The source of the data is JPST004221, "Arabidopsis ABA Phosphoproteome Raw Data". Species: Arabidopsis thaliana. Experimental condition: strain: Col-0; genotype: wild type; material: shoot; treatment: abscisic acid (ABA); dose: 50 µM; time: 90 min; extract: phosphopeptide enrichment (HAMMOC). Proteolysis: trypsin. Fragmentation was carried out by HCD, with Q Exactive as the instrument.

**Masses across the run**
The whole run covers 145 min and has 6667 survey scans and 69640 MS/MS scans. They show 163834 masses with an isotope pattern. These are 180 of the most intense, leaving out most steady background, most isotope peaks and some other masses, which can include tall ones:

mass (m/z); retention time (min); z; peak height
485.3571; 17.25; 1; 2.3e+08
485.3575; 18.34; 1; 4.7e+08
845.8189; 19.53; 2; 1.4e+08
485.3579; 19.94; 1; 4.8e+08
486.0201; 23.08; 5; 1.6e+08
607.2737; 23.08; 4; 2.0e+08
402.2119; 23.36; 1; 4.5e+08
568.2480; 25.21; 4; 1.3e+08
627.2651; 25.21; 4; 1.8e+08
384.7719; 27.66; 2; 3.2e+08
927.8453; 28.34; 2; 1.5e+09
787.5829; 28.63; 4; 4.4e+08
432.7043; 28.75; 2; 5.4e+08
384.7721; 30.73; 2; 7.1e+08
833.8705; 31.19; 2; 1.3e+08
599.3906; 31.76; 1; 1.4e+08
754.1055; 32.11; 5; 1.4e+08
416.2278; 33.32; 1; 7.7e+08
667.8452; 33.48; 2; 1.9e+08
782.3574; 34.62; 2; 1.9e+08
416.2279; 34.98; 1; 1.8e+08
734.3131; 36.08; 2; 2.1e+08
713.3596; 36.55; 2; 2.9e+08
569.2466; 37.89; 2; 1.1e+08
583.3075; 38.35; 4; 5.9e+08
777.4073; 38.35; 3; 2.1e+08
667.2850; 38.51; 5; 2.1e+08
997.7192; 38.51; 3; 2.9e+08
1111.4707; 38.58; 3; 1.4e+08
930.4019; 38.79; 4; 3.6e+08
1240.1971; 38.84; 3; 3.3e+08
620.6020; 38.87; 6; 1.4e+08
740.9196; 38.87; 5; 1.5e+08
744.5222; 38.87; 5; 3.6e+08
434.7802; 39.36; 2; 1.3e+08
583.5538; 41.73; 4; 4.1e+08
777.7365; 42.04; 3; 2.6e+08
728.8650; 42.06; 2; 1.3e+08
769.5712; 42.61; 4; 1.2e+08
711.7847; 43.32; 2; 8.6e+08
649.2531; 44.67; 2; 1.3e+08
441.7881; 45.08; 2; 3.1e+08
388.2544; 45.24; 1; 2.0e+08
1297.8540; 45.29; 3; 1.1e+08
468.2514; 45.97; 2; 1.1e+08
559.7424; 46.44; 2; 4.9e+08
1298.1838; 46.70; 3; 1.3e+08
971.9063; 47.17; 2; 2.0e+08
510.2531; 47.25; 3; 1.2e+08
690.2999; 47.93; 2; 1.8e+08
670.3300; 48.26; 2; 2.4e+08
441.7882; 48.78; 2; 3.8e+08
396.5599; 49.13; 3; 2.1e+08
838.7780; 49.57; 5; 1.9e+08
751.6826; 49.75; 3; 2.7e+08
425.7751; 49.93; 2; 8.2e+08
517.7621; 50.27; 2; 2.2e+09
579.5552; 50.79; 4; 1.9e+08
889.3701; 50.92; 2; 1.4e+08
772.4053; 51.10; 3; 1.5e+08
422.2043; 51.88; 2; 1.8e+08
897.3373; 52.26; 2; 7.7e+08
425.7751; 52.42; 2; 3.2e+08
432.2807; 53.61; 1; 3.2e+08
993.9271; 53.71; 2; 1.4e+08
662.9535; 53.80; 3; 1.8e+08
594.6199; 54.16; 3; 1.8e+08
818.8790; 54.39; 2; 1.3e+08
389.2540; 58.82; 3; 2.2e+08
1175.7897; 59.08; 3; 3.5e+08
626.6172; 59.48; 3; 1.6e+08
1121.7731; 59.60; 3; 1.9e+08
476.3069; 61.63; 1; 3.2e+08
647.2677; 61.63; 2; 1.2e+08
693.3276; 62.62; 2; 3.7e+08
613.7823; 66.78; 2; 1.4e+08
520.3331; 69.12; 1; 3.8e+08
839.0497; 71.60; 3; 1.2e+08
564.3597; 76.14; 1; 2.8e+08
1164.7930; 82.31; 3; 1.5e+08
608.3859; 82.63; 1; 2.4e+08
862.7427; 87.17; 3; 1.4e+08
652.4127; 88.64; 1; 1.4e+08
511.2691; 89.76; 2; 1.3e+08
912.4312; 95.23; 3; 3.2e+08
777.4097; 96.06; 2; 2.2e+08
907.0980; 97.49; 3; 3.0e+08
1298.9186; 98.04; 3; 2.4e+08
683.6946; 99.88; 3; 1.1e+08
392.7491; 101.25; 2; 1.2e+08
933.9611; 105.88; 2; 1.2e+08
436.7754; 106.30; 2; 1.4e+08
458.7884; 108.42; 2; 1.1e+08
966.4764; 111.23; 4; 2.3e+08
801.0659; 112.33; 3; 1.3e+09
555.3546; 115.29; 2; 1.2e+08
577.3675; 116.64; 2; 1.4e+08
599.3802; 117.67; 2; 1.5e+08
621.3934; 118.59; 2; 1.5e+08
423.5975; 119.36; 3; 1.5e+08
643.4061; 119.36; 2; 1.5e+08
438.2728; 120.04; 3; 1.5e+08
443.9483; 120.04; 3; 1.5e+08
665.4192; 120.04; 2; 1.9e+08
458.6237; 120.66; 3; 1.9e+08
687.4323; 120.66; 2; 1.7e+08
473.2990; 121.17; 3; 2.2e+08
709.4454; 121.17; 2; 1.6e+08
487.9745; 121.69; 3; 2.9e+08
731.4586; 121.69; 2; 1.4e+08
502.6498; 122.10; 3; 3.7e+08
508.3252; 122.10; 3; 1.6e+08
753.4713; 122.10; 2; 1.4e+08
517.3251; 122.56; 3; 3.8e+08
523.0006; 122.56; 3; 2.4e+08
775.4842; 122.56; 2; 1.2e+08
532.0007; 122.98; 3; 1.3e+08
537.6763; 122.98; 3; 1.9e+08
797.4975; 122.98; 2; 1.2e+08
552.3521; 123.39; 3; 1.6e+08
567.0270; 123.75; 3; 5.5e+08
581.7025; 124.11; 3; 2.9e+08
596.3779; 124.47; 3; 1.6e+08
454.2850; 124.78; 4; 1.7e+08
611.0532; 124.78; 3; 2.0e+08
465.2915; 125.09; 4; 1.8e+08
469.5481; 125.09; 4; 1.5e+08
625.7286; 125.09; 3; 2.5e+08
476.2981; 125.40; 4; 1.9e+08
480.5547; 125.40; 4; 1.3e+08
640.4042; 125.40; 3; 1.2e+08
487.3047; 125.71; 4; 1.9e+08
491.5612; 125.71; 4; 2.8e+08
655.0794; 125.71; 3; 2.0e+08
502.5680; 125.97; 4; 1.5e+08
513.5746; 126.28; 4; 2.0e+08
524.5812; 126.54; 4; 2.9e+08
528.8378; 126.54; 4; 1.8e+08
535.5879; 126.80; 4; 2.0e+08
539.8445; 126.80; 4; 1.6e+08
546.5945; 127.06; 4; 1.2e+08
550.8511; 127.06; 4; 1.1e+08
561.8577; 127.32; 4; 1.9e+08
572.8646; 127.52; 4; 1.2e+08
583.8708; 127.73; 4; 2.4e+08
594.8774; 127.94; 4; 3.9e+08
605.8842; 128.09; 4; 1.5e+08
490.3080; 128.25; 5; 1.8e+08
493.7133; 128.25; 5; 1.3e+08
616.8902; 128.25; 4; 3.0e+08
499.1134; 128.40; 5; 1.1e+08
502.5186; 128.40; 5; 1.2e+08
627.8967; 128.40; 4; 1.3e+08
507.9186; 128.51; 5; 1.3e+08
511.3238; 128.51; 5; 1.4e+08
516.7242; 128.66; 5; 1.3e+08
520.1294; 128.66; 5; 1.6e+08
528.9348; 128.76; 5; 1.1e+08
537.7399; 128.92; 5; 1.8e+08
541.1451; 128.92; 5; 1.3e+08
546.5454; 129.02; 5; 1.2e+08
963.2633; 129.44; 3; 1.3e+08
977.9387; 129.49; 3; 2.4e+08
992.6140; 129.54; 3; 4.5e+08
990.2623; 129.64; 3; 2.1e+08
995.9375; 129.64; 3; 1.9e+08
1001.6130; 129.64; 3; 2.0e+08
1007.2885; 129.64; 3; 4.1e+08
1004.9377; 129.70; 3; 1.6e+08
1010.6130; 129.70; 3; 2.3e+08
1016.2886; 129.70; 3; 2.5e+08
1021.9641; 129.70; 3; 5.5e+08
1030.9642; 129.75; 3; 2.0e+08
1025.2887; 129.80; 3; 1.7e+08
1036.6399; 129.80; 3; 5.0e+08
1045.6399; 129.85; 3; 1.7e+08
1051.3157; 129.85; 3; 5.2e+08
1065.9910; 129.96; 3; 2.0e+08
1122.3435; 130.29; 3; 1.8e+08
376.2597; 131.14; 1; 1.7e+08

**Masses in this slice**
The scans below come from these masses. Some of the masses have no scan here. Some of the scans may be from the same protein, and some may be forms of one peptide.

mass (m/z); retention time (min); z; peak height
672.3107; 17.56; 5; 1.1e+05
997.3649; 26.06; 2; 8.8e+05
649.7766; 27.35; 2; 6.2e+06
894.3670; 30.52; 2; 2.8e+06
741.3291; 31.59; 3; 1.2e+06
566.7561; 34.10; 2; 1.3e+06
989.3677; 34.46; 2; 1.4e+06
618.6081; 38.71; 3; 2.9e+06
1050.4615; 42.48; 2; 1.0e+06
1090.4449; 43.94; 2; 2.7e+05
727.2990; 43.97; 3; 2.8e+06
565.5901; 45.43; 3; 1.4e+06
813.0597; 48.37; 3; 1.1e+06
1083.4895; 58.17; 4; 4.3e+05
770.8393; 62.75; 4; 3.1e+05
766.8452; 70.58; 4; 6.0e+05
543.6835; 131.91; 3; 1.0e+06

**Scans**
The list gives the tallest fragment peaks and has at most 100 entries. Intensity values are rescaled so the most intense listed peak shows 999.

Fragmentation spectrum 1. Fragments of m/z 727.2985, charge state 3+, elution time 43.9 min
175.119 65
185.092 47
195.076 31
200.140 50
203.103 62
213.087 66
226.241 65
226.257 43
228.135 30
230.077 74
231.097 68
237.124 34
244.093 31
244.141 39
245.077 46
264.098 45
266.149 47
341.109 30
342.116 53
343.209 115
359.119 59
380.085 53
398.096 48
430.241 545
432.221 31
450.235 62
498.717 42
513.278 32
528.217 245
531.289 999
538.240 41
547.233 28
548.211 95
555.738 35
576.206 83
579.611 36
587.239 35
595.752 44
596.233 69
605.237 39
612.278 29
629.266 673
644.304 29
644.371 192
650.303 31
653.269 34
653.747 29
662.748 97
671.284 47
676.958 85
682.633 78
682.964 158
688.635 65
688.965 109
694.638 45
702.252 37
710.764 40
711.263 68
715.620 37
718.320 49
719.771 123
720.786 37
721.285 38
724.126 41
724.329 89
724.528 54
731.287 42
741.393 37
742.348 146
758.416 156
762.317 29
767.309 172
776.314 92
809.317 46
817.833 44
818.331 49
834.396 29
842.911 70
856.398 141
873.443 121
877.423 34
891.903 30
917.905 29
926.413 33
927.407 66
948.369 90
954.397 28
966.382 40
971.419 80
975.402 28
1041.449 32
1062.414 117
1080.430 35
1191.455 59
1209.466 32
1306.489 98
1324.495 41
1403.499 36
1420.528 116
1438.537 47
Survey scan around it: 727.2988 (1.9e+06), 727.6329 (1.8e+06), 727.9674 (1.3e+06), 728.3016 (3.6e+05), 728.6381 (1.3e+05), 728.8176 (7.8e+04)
Fragment ions: 175.119 y1, 200.140 internal NL-CO, 203.103 a2, 213.087 b2-H2O, 228.135 internal NL, 230.077 internal DN, 231.097 b2, 244.093 internal EN, 244.141 y2-H3PO4, 245.077 internal DE, 266.149 y5-H3PO4^2, 341.109 internal DEN-H2O, 342.116 y2, 343.209 y3-H3PO4, 359.119 internal DEN, 380.085 b3-H2O, 398.096 b3, 430.241 y4-H3PO4, 528.217 y4, 531.289 y5-H3PO4, 576.206 b5-H2O, 596.233 b10-H2O^2, 605.237 b10^2, 629.266 y5, 644.371 y6-H3PO4, 653.747 b11-H2O^2, 662.748 b11^2, 694.638 precursor-H3PO4^3, 710.764 b12-H2O^2, 711.263 b12-NH3^2, 719.771 b12^2, 720.786 y12-H2O^2, 721.285 y12-H2O^2+i, 742.348 y6, 758.416 y7-H3PO4, 767.309 b13-H2O^2, 776.314 b13^2, 817.833 b14-H2O^2, 818.331 b14-NH3^2, 842.911 y15-H3PO4^2, 856.398 y7, 873.443 y8-H3PO4, 891.903 y15^2, 926.413 y16-H3PO4^2, 948.369 b8-H2O, 954.397 y8-NH3, 966.382 b8, 971.419 y8, 975.402 y16^2, 1062.414 b9-H2O, 1080.430 b9, 1191.455 b10-H2O, 1209.466 b10, 1306.489 b11-H2O, 1324.495 b11, 1420.528 b12-H2O, 1438.537 b12
What it could be: {"ETS(ph)PVKDENEDNLTSVS(ph)R": 0.99}
Protein: Protein PHOTOPERIOD-INDEPENDENT EARLY FLOWERING 1 (PIE1, Q7X9V2)

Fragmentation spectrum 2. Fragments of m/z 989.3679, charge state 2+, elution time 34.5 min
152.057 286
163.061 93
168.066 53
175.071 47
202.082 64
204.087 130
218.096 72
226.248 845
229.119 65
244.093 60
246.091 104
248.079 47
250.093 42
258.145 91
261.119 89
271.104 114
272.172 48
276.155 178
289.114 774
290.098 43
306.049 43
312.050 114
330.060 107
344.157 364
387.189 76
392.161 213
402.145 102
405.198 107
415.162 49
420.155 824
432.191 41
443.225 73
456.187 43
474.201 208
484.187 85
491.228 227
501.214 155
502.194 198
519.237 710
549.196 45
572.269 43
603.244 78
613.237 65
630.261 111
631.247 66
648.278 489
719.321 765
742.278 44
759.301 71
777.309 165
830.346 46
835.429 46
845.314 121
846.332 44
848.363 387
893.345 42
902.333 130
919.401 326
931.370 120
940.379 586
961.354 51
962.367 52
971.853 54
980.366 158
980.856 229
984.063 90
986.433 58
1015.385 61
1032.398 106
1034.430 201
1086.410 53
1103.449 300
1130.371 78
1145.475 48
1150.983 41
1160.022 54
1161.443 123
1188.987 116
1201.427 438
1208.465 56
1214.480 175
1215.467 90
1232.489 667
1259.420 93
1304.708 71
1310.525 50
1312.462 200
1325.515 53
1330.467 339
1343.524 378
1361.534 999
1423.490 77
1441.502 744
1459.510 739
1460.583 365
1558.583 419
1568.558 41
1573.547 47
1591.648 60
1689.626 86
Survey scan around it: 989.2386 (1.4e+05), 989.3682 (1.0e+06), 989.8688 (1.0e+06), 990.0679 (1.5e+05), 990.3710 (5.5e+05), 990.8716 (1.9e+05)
Fragment ions: 175.071 b2, 202.082 internal SN, 218.096 internal NM-CO, 229.119 internal VE, 244.093 internal EN, 246.091 internal NM, 258.145 y2-H2O, 261.119 a3, 271.104 b3-H2O, 276.155 y2, 289.114 b3, 387.189 y3-H2O, 392.161 a4, 402.145 b4-H2O, 405.198 y3, 420.155 b4, 432.191 internal SNMV, 474.201 internal NMVE, 501.214 b5-H2O, 502.194 b5-NH3, 519.237 y4, 630.261 b6-H2O, 631.247 b6-NH3, 719.321 y6, 759.301 b7-H2O, 777.309 b7, 830.346 y7-H2O, 845.314 y14^2, 846.332 b8-H3PO4, 848.363 y7, 902.333 y15^2, 919.401 y8, 940.379 precursor-H3PO4^2, 961.354 b9-H3PO4, 962.367 b9-H3PO4+i, 980.366 precursor-H2O^2, 980.856 precursor-NH3^2, 1032.398 b10-H3PO4, 1034.430 y9, 1103.449 y10-H3PO4, 1130.371 b10, 1161.443 b11-H3PO4, 1201.427 y10, 1259.420 b11, 1558.583 y13, 1573.547 b14, 1591.648 y14-H3PO4, 1689.626 y14
What it could be: {"SSNMVEES(ph)DAEAENEEK": 0.99}
Protein: Acyl-CoA-binding domain-containing protein 3 (ACBP3, Q9STX1)

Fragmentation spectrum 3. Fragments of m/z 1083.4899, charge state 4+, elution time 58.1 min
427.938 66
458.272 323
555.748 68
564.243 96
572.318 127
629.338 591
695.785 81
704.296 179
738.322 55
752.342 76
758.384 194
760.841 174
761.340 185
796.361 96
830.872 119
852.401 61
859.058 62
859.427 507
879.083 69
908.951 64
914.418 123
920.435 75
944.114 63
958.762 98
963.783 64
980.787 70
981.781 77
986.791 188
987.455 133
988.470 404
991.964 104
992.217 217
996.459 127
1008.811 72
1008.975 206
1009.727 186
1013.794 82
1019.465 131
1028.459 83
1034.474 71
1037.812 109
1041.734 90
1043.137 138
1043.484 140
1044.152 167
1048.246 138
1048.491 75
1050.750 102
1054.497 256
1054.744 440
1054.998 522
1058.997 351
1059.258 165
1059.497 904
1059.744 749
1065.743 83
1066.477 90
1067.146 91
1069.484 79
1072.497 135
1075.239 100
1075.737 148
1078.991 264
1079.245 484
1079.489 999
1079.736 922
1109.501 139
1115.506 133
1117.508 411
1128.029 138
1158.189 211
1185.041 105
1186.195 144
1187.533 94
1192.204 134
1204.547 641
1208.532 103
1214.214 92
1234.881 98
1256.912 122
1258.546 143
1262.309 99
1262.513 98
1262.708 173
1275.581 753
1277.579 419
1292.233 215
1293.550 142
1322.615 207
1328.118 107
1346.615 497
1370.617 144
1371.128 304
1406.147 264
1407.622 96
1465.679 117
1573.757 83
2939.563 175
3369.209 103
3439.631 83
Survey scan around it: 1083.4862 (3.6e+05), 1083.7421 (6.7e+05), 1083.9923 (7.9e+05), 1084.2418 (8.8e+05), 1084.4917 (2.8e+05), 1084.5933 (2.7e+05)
Fragment ions: 458.272 y4, 564.243 b5, 572.318 y5, 629.338 y6, 695.785 b12-NH3^2, 704.296 b12^2, 758.384 y7, 760.841 b13^2, 761.340 b13^2+i, 796.361 b14^2, 830.872 b15-H2O^2, 859.427 y8, 988.470 y9, 1019.465 b28^3, 1043.137 b29^3, 1058.997 y20^2, 1078.991 precursor-H2O^4, 1079.245 precursor-NH3^4, 1079.489 precursor-NH3^4+i, 1079.736 precursor-NH3^4+2i, 1117.508 y10, 1158.189 b32^3, 1185.041 y22^2, 1187.533 y11-NH3, 1204.547 y11, 1234.881 b34^3, 1258.546 b23^2, 1275.581 y12, 1277.579 y24^2, 1293.550 b11, 1346.615 y13, 1370.617 y26^2, 1371.128 y26^2+i, 1406.147 y27^2, 1573.757 y15
What it could be: {"VTS(ph)PVKDENQDNLASVGQDHGEDKNNLAASEETEGNPSVR": 0.85, "VT(ph)SPVKDENQDNLASVGQDHGEDKNNLAASEETEGNPSVR": 0.15}
Protein: Protein PHOTOPERIOD-INDEPENDENT EARLY FLOWERING 1 (PIE1, Q7X9V2)

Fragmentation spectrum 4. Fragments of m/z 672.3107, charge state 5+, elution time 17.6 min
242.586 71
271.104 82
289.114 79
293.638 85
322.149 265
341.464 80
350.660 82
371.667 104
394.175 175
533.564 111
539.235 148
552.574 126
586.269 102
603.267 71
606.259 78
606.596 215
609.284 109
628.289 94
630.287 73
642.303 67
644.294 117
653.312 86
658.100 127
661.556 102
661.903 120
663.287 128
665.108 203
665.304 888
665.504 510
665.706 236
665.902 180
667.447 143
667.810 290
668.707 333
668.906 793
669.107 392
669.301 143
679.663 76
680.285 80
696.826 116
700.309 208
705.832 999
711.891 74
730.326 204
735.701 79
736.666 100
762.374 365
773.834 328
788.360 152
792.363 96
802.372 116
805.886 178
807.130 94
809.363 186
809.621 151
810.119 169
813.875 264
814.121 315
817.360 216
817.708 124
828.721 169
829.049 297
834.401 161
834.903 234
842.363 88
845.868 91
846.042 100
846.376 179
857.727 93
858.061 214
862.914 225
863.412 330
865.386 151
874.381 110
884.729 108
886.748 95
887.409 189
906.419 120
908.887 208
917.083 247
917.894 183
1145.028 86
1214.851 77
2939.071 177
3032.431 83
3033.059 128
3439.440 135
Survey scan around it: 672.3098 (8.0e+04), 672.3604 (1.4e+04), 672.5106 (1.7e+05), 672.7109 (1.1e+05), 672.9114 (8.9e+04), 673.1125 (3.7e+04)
Fragment ions: 668.707 precursor-H2O^5, 668.906 precursor-NH3^5, 669.107 precursor-NH3^5+i, 669.301 precursor-NH3^5+2i, 773.834 y13^2, 813.875 y15-CH4SO^2, 842.363 b8, 845.868 y15^2, 846.376 y15^2+i, 865.386 y16-H2O^2, 874.381 y16^2, 3032.431 y29-H3PO4
What it could be: {"VQNSDSPNILGEELNGSGTDM(ox)FGLS(ph)NPEVIK": 0.35, "VQNSDS(ph)PNILGEELNGSGTDM(ox)FGLSNPEVIK": 0.15}
Protein: Histone H3-lysine(4) N-trimethyltransferase ATX1 (ATX1, Q9C5X4), if the peptide is right

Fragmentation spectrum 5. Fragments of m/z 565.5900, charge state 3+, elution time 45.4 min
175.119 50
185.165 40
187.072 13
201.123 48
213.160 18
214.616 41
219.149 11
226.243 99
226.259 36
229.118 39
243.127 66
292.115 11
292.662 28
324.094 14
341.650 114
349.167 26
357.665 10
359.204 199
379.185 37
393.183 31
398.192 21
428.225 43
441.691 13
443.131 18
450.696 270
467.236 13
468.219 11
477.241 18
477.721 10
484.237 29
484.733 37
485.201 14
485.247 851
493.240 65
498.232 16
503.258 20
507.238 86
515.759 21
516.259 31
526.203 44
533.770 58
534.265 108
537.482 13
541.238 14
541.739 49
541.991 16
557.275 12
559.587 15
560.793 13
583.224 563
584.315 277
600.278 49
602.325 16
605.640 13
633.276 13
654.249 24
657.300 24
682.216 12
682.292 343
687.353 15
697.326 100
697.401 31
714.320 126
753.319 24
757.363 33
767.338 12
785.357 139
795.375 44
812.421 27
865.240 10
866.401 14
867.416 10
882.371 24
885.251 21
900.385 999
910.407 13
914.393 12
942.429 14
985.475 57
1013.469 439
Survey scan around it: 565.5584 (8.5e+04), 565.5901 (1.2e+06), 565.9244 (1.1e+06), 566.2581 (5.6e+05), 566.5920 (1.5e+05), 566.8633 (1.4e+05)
Fragment ions: 175.119 y1, 467.236 y13^3, 559.587 precursor-H2O^3, 583.224 b6
What it could be: {"AS(ph)GSSIRSSSSRYGGR": 0.10, "SYITGC(cam)IEVRS(ph)SSR": 0.10, "SYITGC(cam)IEVRSSS(ph)R": 0.10, "SYITGC(cam)IEVRSS(ph)SR": 0.05}

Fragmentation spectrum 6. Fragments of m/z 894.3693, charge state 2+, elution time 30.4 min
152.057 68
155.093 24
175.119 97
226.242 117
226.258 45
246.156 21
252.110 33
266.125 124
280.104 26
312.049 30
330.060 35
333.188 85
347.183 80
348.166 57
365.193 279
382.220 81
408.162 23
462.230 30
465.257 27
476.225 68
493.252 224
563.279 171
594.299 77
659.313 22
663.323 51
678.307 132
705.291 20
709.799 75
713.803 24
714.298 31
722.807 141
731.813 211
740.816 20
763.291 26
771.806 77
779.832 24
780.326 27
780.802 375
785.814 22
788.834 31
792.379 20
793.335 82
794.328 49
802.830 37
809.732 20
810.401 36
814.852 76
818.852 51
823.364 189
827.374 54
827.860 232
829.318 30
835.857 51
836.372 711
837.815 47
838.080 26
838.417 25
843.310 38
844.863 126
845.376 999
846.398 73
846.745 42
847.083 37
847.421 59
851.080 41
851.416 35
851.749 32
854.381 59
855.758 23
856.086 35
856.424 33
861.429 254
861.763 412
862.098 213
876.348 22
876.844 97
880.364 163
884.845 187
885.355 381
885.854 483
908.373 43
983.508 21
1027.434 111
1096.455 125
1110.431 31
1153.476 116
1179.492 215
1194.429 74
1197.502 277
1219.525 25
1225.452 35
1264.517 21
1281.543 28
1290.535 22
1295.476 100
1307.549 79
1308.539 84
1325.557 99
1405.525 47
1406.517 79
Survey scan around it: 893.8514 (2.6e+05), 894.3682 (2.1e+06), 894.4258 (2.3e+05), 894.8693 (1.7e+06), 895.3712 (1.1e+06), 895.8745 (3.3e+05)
Fragment ions: 175.119 y1, 246.156 y2, 252.110 internal NH, 266.125 internal HQ, 333.188 y3, 347.183 b3-H2O, 348.166 b3-NH3, 365.193 b3, 462.230 y4, 465.257 a4, 476.225 b4-NH3, 493.252 b4, 563.279 y5, 594.299 b5, 663.323 b6-H3PO4, 678.307 y6, 722.807 b13-H3PO4^2, 731.813 y13-H3PO4^2, 780.802 y13^2, 788.834 y14-H3PO4^2, 793.335 y7, 829.318 y14-NH3^2, 837.815 y14^2, 845.376 precursor-H3PO4^2, 880.364 y8, 885.355 precursor-H2O^2, 885.854 precursor-NH3^2, 908.373 b7, 1027.434 y9, 1096.455 y10-H3PO4, 1110.431 b9, 1194.429 y10, 1197.502 y11-H3PO4, 1225.452 b10, 1295.476 y11, 1325.557 y12-H3PO4, 1405.525 y12-H2O, 1406.517 y12-NH3
What it could be: {"LNHQTS(ph)FSDDTESAR": 0.99}
Protein: Protein PARALOG OF AIPP2 (PAIPP2, F4KE59)

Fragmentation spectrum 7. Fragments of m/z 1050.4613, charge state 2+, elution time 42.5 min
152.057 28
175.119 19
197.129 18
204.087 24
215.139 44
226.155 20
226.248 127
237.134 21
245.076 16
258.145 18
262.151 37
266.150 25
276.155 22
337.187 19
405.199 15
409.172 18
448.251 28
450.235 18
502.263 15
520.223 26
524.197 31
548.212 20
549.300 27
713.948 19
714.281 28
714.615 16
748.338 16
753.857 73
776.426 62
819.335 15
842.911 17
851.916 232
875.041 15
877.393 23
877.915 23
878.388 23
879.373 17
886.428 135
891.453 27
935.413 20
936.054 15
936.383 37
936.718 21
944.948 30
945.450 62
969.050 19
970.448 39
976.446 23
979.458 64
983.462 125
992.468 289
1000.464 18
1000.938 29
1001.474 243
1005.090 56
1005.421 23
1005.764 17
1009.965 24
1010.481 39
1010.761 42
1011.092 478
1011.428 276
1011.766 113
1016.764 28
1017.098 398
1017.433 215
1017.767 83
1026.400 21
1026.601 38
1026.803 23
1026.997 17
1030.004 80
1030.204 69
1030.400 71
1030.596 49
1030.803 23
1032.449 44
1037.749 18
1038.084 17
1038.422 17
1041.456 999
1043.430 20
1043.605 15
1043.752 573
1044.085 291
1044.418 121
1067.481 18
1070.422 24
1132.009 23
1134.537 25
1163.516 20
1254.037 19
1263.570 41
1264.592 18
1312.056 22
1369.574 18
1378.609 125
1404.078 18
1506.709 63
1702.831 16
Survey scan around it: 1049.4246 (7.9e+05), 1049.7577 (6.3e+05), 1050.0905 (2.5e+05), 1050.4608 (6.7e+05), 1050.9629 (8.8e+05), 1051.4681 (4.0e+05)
Relative to scan 1, the neutral mass is about 79.97 Da lighter. Recurring here: scan 1's y1. Shifted by that mass: that scan's y2 to 262.151, y4 to 448.251, y5 to 549.300, y7 to 776.426, y8 to 891.453.
Fragment ions: 175.119 y1, 262.151 y2, 448.251 y4, 549.300 y5, 753.857 y13^2, 776.426 y7, 819.335 b7-H2O, 842.911 y15-H2O^2, 851.916 y15^2, 886.428 y16-H3PO4^2, 891.453 y8, 935.413 y16^2, 1001.474 precursor-H3PO4^2, 1041.456 precursor-H2O^2, 1134.537 y10, 1378.609 y12, 1506.709 y13, 1702.831 y15
What it could be: {"ETS(ph)PVKDENEDNLTSVSR": 0.99}
Protein: Protein PHOTOPERIOD-INDEPENDENT EARLY FLOWERING 1 (PIE1, Q7X9V2)

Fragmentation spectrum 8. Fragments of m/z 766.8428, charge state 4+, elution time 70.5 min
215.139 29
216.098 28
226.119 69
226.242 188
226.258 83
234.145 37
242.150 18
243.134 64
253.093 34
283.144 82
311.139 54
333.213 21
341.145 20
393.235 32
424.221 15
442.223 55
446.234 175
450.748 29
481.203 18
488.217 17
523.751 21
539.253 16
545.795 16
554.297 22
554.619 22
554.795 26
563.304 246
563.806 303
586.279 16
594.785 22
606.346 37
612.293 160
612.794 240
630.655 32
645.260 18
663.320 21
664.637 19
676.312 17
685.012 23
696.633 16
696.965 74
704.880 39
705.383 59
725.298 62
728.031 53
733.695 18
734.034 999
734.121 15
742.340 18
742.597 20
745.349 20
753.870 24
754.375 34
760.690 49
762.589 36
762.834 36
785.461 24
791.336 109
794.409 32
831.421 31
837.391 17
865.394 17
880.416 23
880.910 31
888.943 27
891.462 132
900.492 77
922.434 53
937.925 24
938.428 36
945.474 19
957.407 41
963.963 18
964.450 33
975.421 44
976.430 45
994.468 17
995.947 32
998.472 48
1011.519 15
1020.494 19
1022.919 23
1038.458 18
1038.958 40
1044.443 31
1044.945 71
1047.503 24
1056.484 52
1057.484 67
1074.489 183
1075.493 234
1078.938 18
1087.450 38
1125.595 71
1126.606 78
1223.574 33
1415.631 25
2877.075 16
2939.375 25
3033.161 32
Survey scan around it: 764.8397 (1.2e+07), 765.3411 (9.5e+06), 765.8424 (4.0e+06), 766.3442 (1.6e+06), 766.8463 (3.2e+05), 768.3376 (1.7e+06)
Fragment ions: 333.213 y3, 446.234 y9^2, 606.346 y6, 725.298 b19^3, 742.340 precursor-H3PO4^4, 742.597 precursor-H3PO4^4+i, 762.589 precursor-NH3^4, 762.834 precursor-NH3^4+i, 794.409 y8, 891.462 y9, 1020.494 y10, 1022.919 b18^2, 1038.458 b19-H3PO4^2, 1038.958 b19-H3PO4^2+i, 1047.503 y20-NH3^2, 1078.938 b19-NH3^2, 1087.450 b19^2
What it could be: {"S(ph)NDSYGHLAISETHSHDLEPGMTTASVK": 0.35, "SNDS(ph)YGHLAISETHSHDLEPGMTTASVK": 0.20, "SNDSYGHLAIS(ph)ETHSHDLEPGMTTASVK": 0.10, "SNDSYGHLAISETHS(ph)HDLEPGMTTASVK": 0.10}
Protein: Protein PHOTOPERIOD-INDEPENDENT EARLY FLOWERING 1 (PIE1, Q7X9V2), if the peptide is right

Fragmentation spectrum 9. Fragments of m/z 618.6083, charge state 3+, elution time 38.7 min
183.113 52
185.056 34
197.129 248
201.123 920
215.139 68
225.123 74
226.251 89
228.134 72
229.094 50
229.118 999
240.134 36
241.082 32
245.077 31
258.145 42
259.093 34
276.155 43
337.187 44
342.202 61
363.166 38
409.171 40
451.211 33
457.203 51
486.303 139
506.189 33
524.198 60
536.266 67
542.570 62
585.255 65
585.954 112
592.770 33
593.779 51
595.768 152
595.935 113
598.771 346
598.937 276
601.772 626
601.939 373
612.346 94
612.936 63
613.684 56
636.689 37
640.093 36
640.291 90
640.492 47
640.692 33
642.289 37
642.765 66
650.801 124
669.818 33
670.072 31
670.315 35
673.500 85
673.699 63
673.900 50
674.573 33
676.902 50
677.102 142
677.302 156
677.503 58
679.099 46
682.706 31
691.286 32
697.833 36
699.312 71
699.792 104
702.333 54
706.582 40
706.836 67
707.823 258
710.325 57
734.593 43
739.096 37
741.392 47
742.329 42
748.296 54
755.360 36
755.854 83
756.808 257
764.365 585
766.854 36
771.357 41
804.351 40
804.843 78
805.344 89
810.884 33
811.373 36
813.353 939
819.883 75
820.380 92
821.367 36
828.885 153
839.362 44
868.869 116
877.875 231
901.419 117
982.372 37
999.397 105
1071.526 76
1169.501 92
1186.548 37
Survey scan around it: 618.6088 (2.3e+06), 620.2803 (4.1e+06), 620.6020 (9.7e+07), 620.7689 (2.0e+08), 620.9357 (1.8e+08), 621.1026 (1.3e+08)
Fragment ions: 201.123 a2, 228.134 internal LN, 229.094 internal NN, 229.118 b2, 342.202 b3, 451.211 y8-H3PO4^2, 457.203 internal LNND, 486.303 y4, 536.266 y10-H3PO4^2, 542.570 y14^3, 585.255 y10^2, 585.954 precursor-H3PO4^3, 593.779 y11-H3PO4^2, 612.346 y6-H3PO4, 612.936 precursor-NH3^3, 642.765 y11^2, 650.801 y12-H3PO4^2, 699.792 y12^2, 707.823 y13-H3PO4^2, 710.325 y6, 741.392 y7-H3PO4, 742.329 b7, 748.296 y13-NH3^2, 756.808 y13^2, 764.365 y14-H3PO4^2, 804.351 y14-H2O^2, 804.843 y14-NH3^2, 805.344 y14-NH3^2+i, 813.353 y14^2, 828.885 y15-H3PO4^2, 839.362 y7, 868.869 y15-H2O^2, 877.875 y15^2, 901.419 y8-H3PO4, 982.372 y8-NH3, 999.397 y8, 1071.526 y10-H3PO4, 1169.501 y10, 1186.548 y11-H3PO4
What it could be: {"VELNNDGLC(cam)EGS(ph)PNKK": 0.99}
Protein: Protein PARALOG OF AIPP2 (PAIPP2, F4KE59)

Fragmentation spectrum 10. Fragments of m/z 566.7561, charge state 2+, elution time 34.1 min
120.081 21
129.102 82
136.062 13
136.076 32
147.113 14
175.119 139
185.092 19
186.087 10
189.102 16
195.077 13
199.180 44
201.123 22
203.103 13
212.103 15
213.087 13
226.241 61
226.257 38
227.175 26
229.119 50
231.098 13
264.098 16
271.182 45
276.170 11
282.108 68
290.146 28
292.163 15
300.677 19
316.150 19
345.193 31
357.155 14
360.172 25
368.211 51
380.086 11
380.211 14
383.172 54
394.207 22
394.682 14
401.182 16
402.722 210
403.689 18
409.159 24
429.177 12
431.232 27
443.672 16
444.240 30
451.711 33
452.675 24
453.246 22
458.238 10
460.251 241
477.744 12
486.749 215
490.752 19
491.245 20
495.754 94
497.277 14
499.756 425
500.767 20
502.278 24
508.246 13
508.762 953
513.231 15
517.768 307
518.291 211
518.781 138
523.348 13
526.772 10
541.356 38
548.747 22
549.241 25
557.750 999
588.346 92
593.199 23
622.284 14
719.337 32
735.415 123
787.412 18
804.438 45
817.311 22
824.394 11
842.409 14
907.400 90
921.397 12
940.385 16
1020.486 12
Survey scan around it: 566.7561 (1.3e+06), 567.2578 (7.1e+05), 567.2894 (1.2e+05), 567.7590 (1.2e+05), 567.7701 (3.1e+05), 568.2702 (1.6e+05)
Fragment ions: 120.081 imm(F), 175.119 y1, 201.123 internal LD-CO, 203.103 a2, 213.087 b2-H2O, 229.119 internal LD, 231.098 b2, 276.170 internal FK, 290.146 y2, 368.211 y6^2, 380.086 b3-H2O, 402.722 y7-H3PO4^2, 451.711 y7^2, 453.246 y8-H3PO4^2, 460.251 y4, 517.768 precursor-H3PO4^2, 557.750 precursor-H2O^2, 588.346 y5, 735.415 y6, 804.438 y7-H3PO4, 940.385 b8-H2O
What it could be: {"ETS(ph)FKGLDR": 0.99}
Protein: Protein PARALOG OF AIPP2 (PAIPP2, F4KE59)

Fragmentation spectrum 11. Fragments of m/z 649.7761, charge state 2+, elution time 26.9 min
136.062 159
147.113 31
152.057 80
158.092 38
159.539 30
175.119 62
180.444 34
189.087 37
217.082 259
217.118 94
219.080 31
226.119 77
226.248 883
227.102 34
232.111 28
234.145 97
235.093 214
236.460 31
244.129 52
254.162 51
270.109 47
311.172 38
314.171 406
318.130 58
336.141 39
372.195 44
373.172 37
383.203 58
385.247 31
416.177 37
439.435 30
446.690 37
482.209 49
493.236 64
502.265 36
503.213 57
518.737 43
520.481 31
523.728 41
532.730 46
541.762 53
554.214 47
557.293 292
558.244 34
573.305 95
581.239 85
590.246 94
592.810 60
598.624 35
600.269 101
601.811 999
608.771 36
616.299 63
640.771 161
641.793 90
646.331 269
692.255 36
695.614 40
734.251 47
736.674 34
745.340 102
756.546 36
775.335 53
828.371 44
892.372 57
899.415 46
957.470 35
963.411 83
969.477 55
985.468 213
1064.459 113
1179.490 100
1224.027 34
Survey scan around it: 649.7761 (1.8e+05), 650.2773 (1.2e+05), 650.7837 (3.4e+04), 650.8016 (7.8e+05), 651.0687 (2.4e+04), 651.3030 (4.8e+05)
Fragment ions: 217.082 y2-H2O, 226.119 b2-H2O, 227.102 b2-NH3, 235.093 y2, 244.129 b2, 318.130 y3-H2O, 336.141 y3, 373.172 b7^2, 416.177 b4, 446.690 b8^2, 482.209 b9^2, 503.213 b5, 523.728 b10-H2O^2, 532.730 b10^2, 554.214 y5, 581.239 b11-H2O^2, 590.246 b11^2, 616.299 b6, 640.771 precursor-H2O^2, 745.340 b7, 828.371 b8-CH4SO, 892.372 b8, 899.415 b9-CH4SO, 963.411 b9, 1064.459 b10, 1179.490 b11
What it could be: {"DKDGSLEM(ox)ATDT": 0.99}
Protein: hypothetical protein (AN1_LOCUS7394, A0A654ERL1)

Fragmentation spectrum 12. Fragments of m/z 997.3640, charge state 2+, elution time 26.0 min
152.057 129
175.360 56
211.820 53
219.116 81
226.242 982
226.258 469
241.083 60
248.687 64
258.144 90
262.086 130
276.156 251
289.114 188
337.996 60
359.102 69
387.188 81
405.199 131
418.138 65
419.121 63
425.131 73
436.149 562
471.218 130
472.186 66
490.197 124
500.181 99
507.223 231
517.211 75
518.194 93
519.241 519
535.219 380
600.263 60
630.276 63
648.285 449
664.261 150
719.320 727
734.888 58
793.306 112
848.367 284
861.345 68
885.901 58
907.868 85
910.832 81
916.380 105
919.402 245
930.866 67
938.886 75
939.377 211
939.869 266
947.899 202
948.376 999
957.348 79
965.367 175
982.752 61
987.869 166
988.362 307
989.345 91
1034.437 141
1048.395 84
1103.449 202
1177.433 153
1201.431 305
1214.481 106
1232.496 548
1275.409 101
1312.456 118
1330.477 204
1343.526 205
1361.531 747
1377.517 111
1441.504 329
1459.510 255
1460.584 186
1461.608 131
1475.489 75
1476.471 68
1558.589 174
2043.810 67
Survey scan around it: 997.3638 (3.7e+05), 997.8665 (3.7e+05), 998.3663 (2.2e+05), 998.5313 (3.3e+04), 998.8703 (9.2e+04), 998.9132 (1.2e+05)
Compared with scan 2, the neutral mass is about 15.99 Da heavier. Recurring here: that scan's y3, y4, y6, y7, y8, y9, y10 and y13. Moved by the same mass: that scan's b4 to 436.149, b7 to 793.306, b11 to 1275.409.
Fragment ions: 258.144 y2-H2O, 262.086 internal NM(ox), 276.156 y2, 289.114 b3, 387.188 y3-H2O, 405.199 y3, 418.138 b4-H2O, 419.121 b4-NH3, 436.149 b4, 471.218 b5-CH4SO, 490.197 internal NM(ox)VE, 507.223 a5, 517.211 b5-H2O, 518.194 b5-NH3, 519.241 y4, 535.219 b5, 600.263 b6-CH4SO, 630.276 y5-H2O, 648.285 y5, 664.261 b6, 719.320 y6, 793.306 b7, 848.367 y7, 861.345 y15-H3PO4^2, 919.402 y8, 948.376 precursor-H3PO4^2, 965.367 precursor-CH4SO^2, 988.362 precursor-H2O^2, 1034.437 y9, 1048.395 b10-H3PO4, 1103.449 y10-H3PO4, 1177.433 b11-H3PO4, 1201.431 y10, 1232.496 y11-H3PO4, 1275.409 b11, 1312.456 y11-H2O, 1330.477 y11, 1361.531 y12-H3PO4, 1377.517 b13-H3PO4, 1441.504 y12-H2O, 1459.510 y12, 1475.489 b13, 1558.589 y13
What it could be: {"SSNM(ox)VEES(ph)DAEAENEEK": 0.99}
Protein: Acyl-CoA-binding domain-containing protein 3 (ACBP3, Q9STX1)

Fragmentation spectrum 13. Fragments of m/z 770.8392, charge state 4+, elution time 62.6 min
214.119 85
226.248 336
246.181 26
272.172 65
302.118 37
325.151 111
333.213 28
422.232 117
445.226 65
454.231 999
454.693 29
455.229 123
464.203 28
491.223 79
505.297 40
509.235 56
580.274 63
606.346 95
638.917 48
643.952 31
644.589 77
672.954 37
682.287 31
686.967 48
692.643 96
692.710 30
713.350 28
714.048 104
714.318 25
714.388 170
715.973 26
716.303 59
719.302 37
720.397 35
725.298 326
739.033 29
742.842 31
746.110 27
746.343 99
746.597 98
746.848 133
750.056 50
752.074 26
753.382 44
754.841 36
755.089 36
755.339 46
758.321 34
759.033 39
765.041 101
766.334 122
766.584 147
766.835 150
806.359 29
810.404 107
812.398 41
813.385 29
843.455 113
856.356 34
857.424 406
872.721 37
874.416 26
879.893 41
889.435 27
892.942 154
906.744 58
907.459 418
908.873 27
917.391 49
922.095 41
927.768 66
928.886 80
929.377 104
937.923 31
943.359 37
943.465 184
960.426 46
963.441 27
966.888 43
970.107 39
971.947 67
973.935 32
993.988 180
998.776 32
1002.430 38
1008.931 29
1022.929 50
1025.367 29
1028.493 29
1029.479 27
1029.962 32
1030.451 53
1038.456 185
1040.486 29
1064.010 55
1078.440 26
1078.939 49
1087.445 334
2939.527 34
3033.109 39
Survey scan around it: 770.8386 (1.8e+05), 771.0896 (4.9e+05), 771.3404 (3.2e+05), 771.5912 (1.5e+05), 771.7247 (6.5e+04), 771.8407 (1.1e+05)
Fragment ions: 246.181 y2, 302.118 internal PGM(ox), 333.213 y3, 422.232 y9-CH4SO^2, 445.226 y9-H2O^2, 454.231 y9^2, 464.203 b9-H3PO4^2, 505.297 y5, 606.346 y6, 644.589 b17^3, 682.287 b18^3, 725.298 b19^3, 746.343 precursor-H3PO4^4, 746.597 precursor-H3PO4^4+i, 746.848 precursor-H3PO4^4+2i, 753.382 y7, 754.841 precursor-CH4SO^4, 755.089 precursor-CH4SO^4+i, 755.339 precursor-CH4SO^4+2i, 766.334 precursor-H2O^4, 766.584 precursor-NH3^4, 766.835 precursor-NH3^4+i, 810.404 y8, 813.385 y15^2, 843.455 y9-CH4SO, 856.356 b8-H3PO4, 889.435 y9-H2O, 907.459 y9, 908.873 b16^2, 917.391 b17-H3PO4^2, 922.095 y25^3, 960.426 y26^3, 963.441 y18-NH3^2, 971.947 y18^2, 973.935 b18-H3PO4^2, 1022.929 b18^2, 1025.367 b9, 1028.493 y19^2, 1038.456 b19-H3PO4^2, 1040.486 b10-H3PO4, 1064.010 y20^2, 1078.440 b19-H2O^2, 1078.939 b19-NH3^2, 1087.445 b19^2
What it could be: {"SNDS(ph)YGHLAISETHSHDLEPGM(ox)TTASVK": 0.60, "S(ph)NDSYGHLAISETHSHDLEPGM(ox)TTASVK": 0.40}
Protein: Protein PHOTOPERIOD-INDEPENDENT EARLY FLOWERING 1 (PIE1, Q7X9V2)

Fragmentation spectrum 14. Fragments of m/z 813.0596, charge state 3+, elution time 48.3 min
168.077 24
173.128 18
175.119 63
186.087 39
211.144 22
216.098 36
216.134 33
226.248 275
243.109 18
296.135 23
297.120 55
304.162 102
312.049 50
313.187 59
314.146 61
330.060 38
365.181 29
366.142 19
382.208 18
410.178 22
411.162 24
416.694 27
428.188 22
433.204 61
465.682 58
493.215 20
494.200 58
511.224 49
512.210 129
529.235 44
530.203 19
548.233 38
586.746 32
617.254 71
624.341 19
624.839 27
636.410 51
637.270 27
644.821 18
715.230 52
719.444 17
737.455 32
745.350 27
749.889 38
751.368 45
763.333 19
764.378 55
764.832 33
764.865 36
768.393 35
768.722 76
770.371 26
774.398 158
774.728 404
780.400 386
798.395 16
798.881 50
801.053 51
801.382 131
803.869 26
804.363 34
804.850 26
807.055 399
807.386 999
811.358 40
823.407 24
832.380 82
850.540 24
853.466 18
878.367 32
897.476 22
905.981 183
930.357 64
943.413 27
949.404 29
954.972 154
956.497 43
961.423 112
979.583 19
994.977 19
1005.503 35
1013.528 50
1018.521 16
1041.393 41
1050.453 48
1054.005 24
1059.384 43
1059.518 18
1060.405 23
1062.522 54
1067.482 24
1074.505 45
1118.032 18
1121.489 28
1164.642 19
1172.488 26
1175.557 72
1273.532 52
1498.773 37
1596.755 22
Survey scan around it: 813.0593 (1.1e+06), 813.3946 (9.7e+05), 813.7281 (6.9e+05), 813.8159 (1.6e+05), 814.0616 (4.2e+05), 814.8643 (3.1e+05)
Fragment ions: 168.077 b2-H2O, 175.119 y1, 186.087 b2, 211.144 internal PL, 216.098 internal NT, 216.134 internal SK, 243.109 internal QN, 296.135 b3-H2O, 297.120 b3-NH3, 304.162 y2, 313.187 internal PSK, 314.146 b3, 410.178 b4-H2O, 411.162 b4-NH3, 416.694 y7-H3PO4^2, 428.188 b4, 433.204 y3, 465.682 y7^2, 511.224 b5-H2O, 512.210 b5-NH3, 529.235 b5, 530.203 y8^2, 548.233 y4, 586.746 y9^2, 617.254 y5-H3PO4, 624.341 b12-H2O^2, 624.839 b12-NH3^2, 636.410 internal PSKPLL, 637.270 y10^2, 644.821 y11-H3PO4^2, 715.230 y5, 745.350 y6-H3PO4, 749.889 y13-H3PO4^2, 751.368 y19^3, 770.371 y20^3, 780.400 precursor-H3PO4^3, 798.881 y13^2, 807.055 precursor-H2O^3, 807.386 precursor-NH3^3, 823.407 b8-H2O, 832.380 y7-H3PO4, 853.466 b16-NH3^2, 905.981 y16-H3PO4^2, 930.357 y7, 954.972 y16^2, 956.497 y17-H3PO4^2, 961.423 y8-H3PO4, 1005.503 y17^2, 1013.528 y18-H3PO4^2, 1018.521 b19-H3PO4^2, 1041.393 y8-H2O, 1054.005 y18-NH3^2, 1062.522 y18^2, 1074.505 y9-H3PO4, 1118.032 y19-NH3^2, 1164.642 b11, 1172.488 y9, 1175.557 y10-H3PO4, 1273.532 y10, 1498.773 y13-H3PO4, 1596.755 y13
What it could be: {"QGQNTPSKPLLTIESKS(ph)DEER": 0.99}
Protein: Protein PHOTOPERIOD-INDEPENDENT EARLY FLOWERING 1 (PIE1, Q7X9V2)

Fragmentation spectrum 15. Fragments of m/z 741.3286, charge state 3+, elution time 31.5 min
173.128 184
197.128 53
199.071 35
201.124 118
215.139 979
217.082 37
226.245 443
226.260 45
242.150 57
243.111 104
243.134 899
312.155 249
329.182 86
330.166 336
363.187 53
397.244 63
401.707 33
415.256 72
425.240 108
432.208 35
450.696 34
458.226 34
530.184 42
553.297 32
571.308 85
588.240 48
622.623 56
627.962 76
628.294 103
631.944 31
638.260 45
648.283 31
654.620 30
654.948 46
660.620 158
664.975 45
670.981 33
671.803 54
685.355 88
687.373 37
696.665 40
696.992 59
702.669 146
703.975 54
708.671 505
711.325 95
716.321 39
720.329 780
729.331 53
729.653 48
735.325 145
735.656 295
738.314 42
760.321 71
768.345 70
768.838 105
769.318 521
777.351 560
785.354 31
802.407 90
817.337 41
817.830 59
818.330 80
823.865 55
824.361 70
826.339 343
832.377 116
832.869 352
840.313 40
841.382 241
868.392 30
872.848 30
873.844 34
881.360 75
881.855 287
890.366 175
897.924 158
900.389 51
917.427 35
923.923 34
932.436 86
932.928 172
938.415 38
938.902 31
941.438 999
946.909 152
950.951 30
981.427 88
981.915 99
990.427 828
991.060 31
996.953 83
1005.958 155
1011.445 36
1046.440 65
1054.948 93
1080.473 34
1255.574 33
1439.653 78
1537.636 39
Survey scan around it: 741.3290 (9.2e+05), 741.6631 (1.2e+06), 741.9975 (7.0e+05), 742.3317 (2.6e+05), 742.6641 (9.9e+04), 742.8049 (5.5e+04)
Fragment ions: 173.128 internal SL-CO, 199.071 internal ES-H2O, 201.124 internal SL, 215.139 a2, 217.082 internal ES, 242.150 internal LQ, 243.111 internal QN, 243.134 b2, 312.155 b3-H2O, 329.182 internal SLQ, 330.166 b3, 363.187 y3, 401.707 y7-H3PO4^2, 425.240 b4-H2O, 432.208 y4-H3PO4, 450.696 y7^2, 458.226 internal ESLQ, 530.184 y4, 553.297 b5-H2O, 571.308 b5, 660.620 y17^3, 671.803 y12-H3PO4^2, 685.355 b6, 687.373 y6-H3PO4, 708.671 precursor-H3PO4^3, 720.329 y13-H3PO4^2, 735.325 precursor-H2O^3, 735.656 precursor-NH3^3, 769.318 y13^2, 777.351 y14-H3PO4^2, 785.354 y6, 802.407 y7-H3PO4, 817.337 y14-H2O^2, 817.830 y14-NH3^2, 818.330 y14-NH3^2+i, 826.339 y14^2, 841.382 y15-H3PO4^2, 881.360 y15-H2O^2, 881.855 y15-NH3^2, 890.366 y15^2, 897.924 y16-H3PO4^2, 900.389 y7, 917.427 y8-H3PO4, 941.438 y17-H3PO4^2, 946.909 y16^2, 981.427 y17-H2O^2, 981.915 y17-NH3^2, 990.427 y17^2, 1005.958 y18-H3PO4^2, 1046.440 y18-NH3^2, 1054.948 y18^2, 1255.574 y11-H3PO4, 1439.653 y13-H3PO4, 1537.636 y13
What it could be: {"LESLQNPSSNHDDRVS(ph)SEK": 0.95}
Protein: Protein PARALOG OF AIPP2 (PAIPP2, F4KE59)

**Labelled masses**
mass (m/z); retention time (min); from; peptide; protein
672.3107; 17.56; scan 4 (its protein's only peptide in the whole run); VQNSDSPNILGEELNGSGTDM(ox)FGLS(ph)NPEVIK (only a guess); ATX1, if the peptide is right (rests on one peptide)
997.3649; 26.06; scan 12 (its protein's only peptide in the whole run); SSNM(ox)VEES(ph)DAEAENEEK; ACBP3 (rests on one peptide)
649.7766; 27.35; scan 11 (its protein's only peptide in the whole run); DKDGSLEM(ox)ATDT; hypothetical protein (A0A654ERL1) (rests on one peptide)
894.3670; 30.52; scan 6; LNHQTS(ph)FSDDTESAR; PAIPP2
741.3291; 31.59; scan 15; LESLQNPSSNHDDRVS(ph)SEK; PAIPP2
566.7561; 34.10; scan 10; ETS(ph)FKGLDR; PAIPP2
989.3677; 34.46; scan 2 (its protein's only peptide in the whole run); SSNMVEES(ph)DAEAENEEK; ACBP3 (rests on one peptide)
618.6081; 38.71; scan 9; VELNNDGLC(cam)EGS(ph)PNKK; PAIPP2
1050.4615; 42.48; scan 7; ETS(ph)PVKDENEDNLTSVSR; PIE1
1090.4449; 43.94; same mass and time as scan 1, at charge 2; ETS(ph)PVKDENEDNLTSVS(ph)R; PIE1
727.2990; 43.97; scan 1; ETS(ph)PVKDENEDNLTSVS(ph)R; PIE1
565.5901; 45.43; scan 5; AS(ph)GSSIRSSSSRYGGR (only a guess); -
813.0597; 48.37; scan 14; QGQNTPSKPLLTIESKS(ph)DEER; PIE1
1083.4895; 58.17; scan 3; VTS(ph)PVKDENQDNLASVGQDHGEDKNNLAASEETEGNPSVR (site uncertain); PIE1
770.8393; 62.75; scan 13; SNDS(ph)YGHLAISETHSHDLEPGM(ox)TTASVK (site uncertain); PIE1
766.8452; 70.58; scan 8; S(ph)NDSYGHLAISETHSHDLEPGMTTASVK (only a guess); PIE1, if the peptide is right
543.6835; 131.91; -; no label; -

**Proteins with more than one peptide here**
- Scans 1, 3, 7, 13 and 14: 4 peptides of Protein PHOTOPERIOD-INDEPENDENT EARLY FLOWERING 1 (PIE1, Q7X9V2). These scans cover residues 168-188, 270-327 and 329-356 of its 2055 residues. Scan 8 may belong here too.
- Scans 6, 9, 10 and 15: 4 peptides of Protein PARALOG OF AIPP2 (PAIPP2, F4KE59). These scans cover residues 204-222, 397-405, 410-424 and 1148-1163 of its 1311 residues.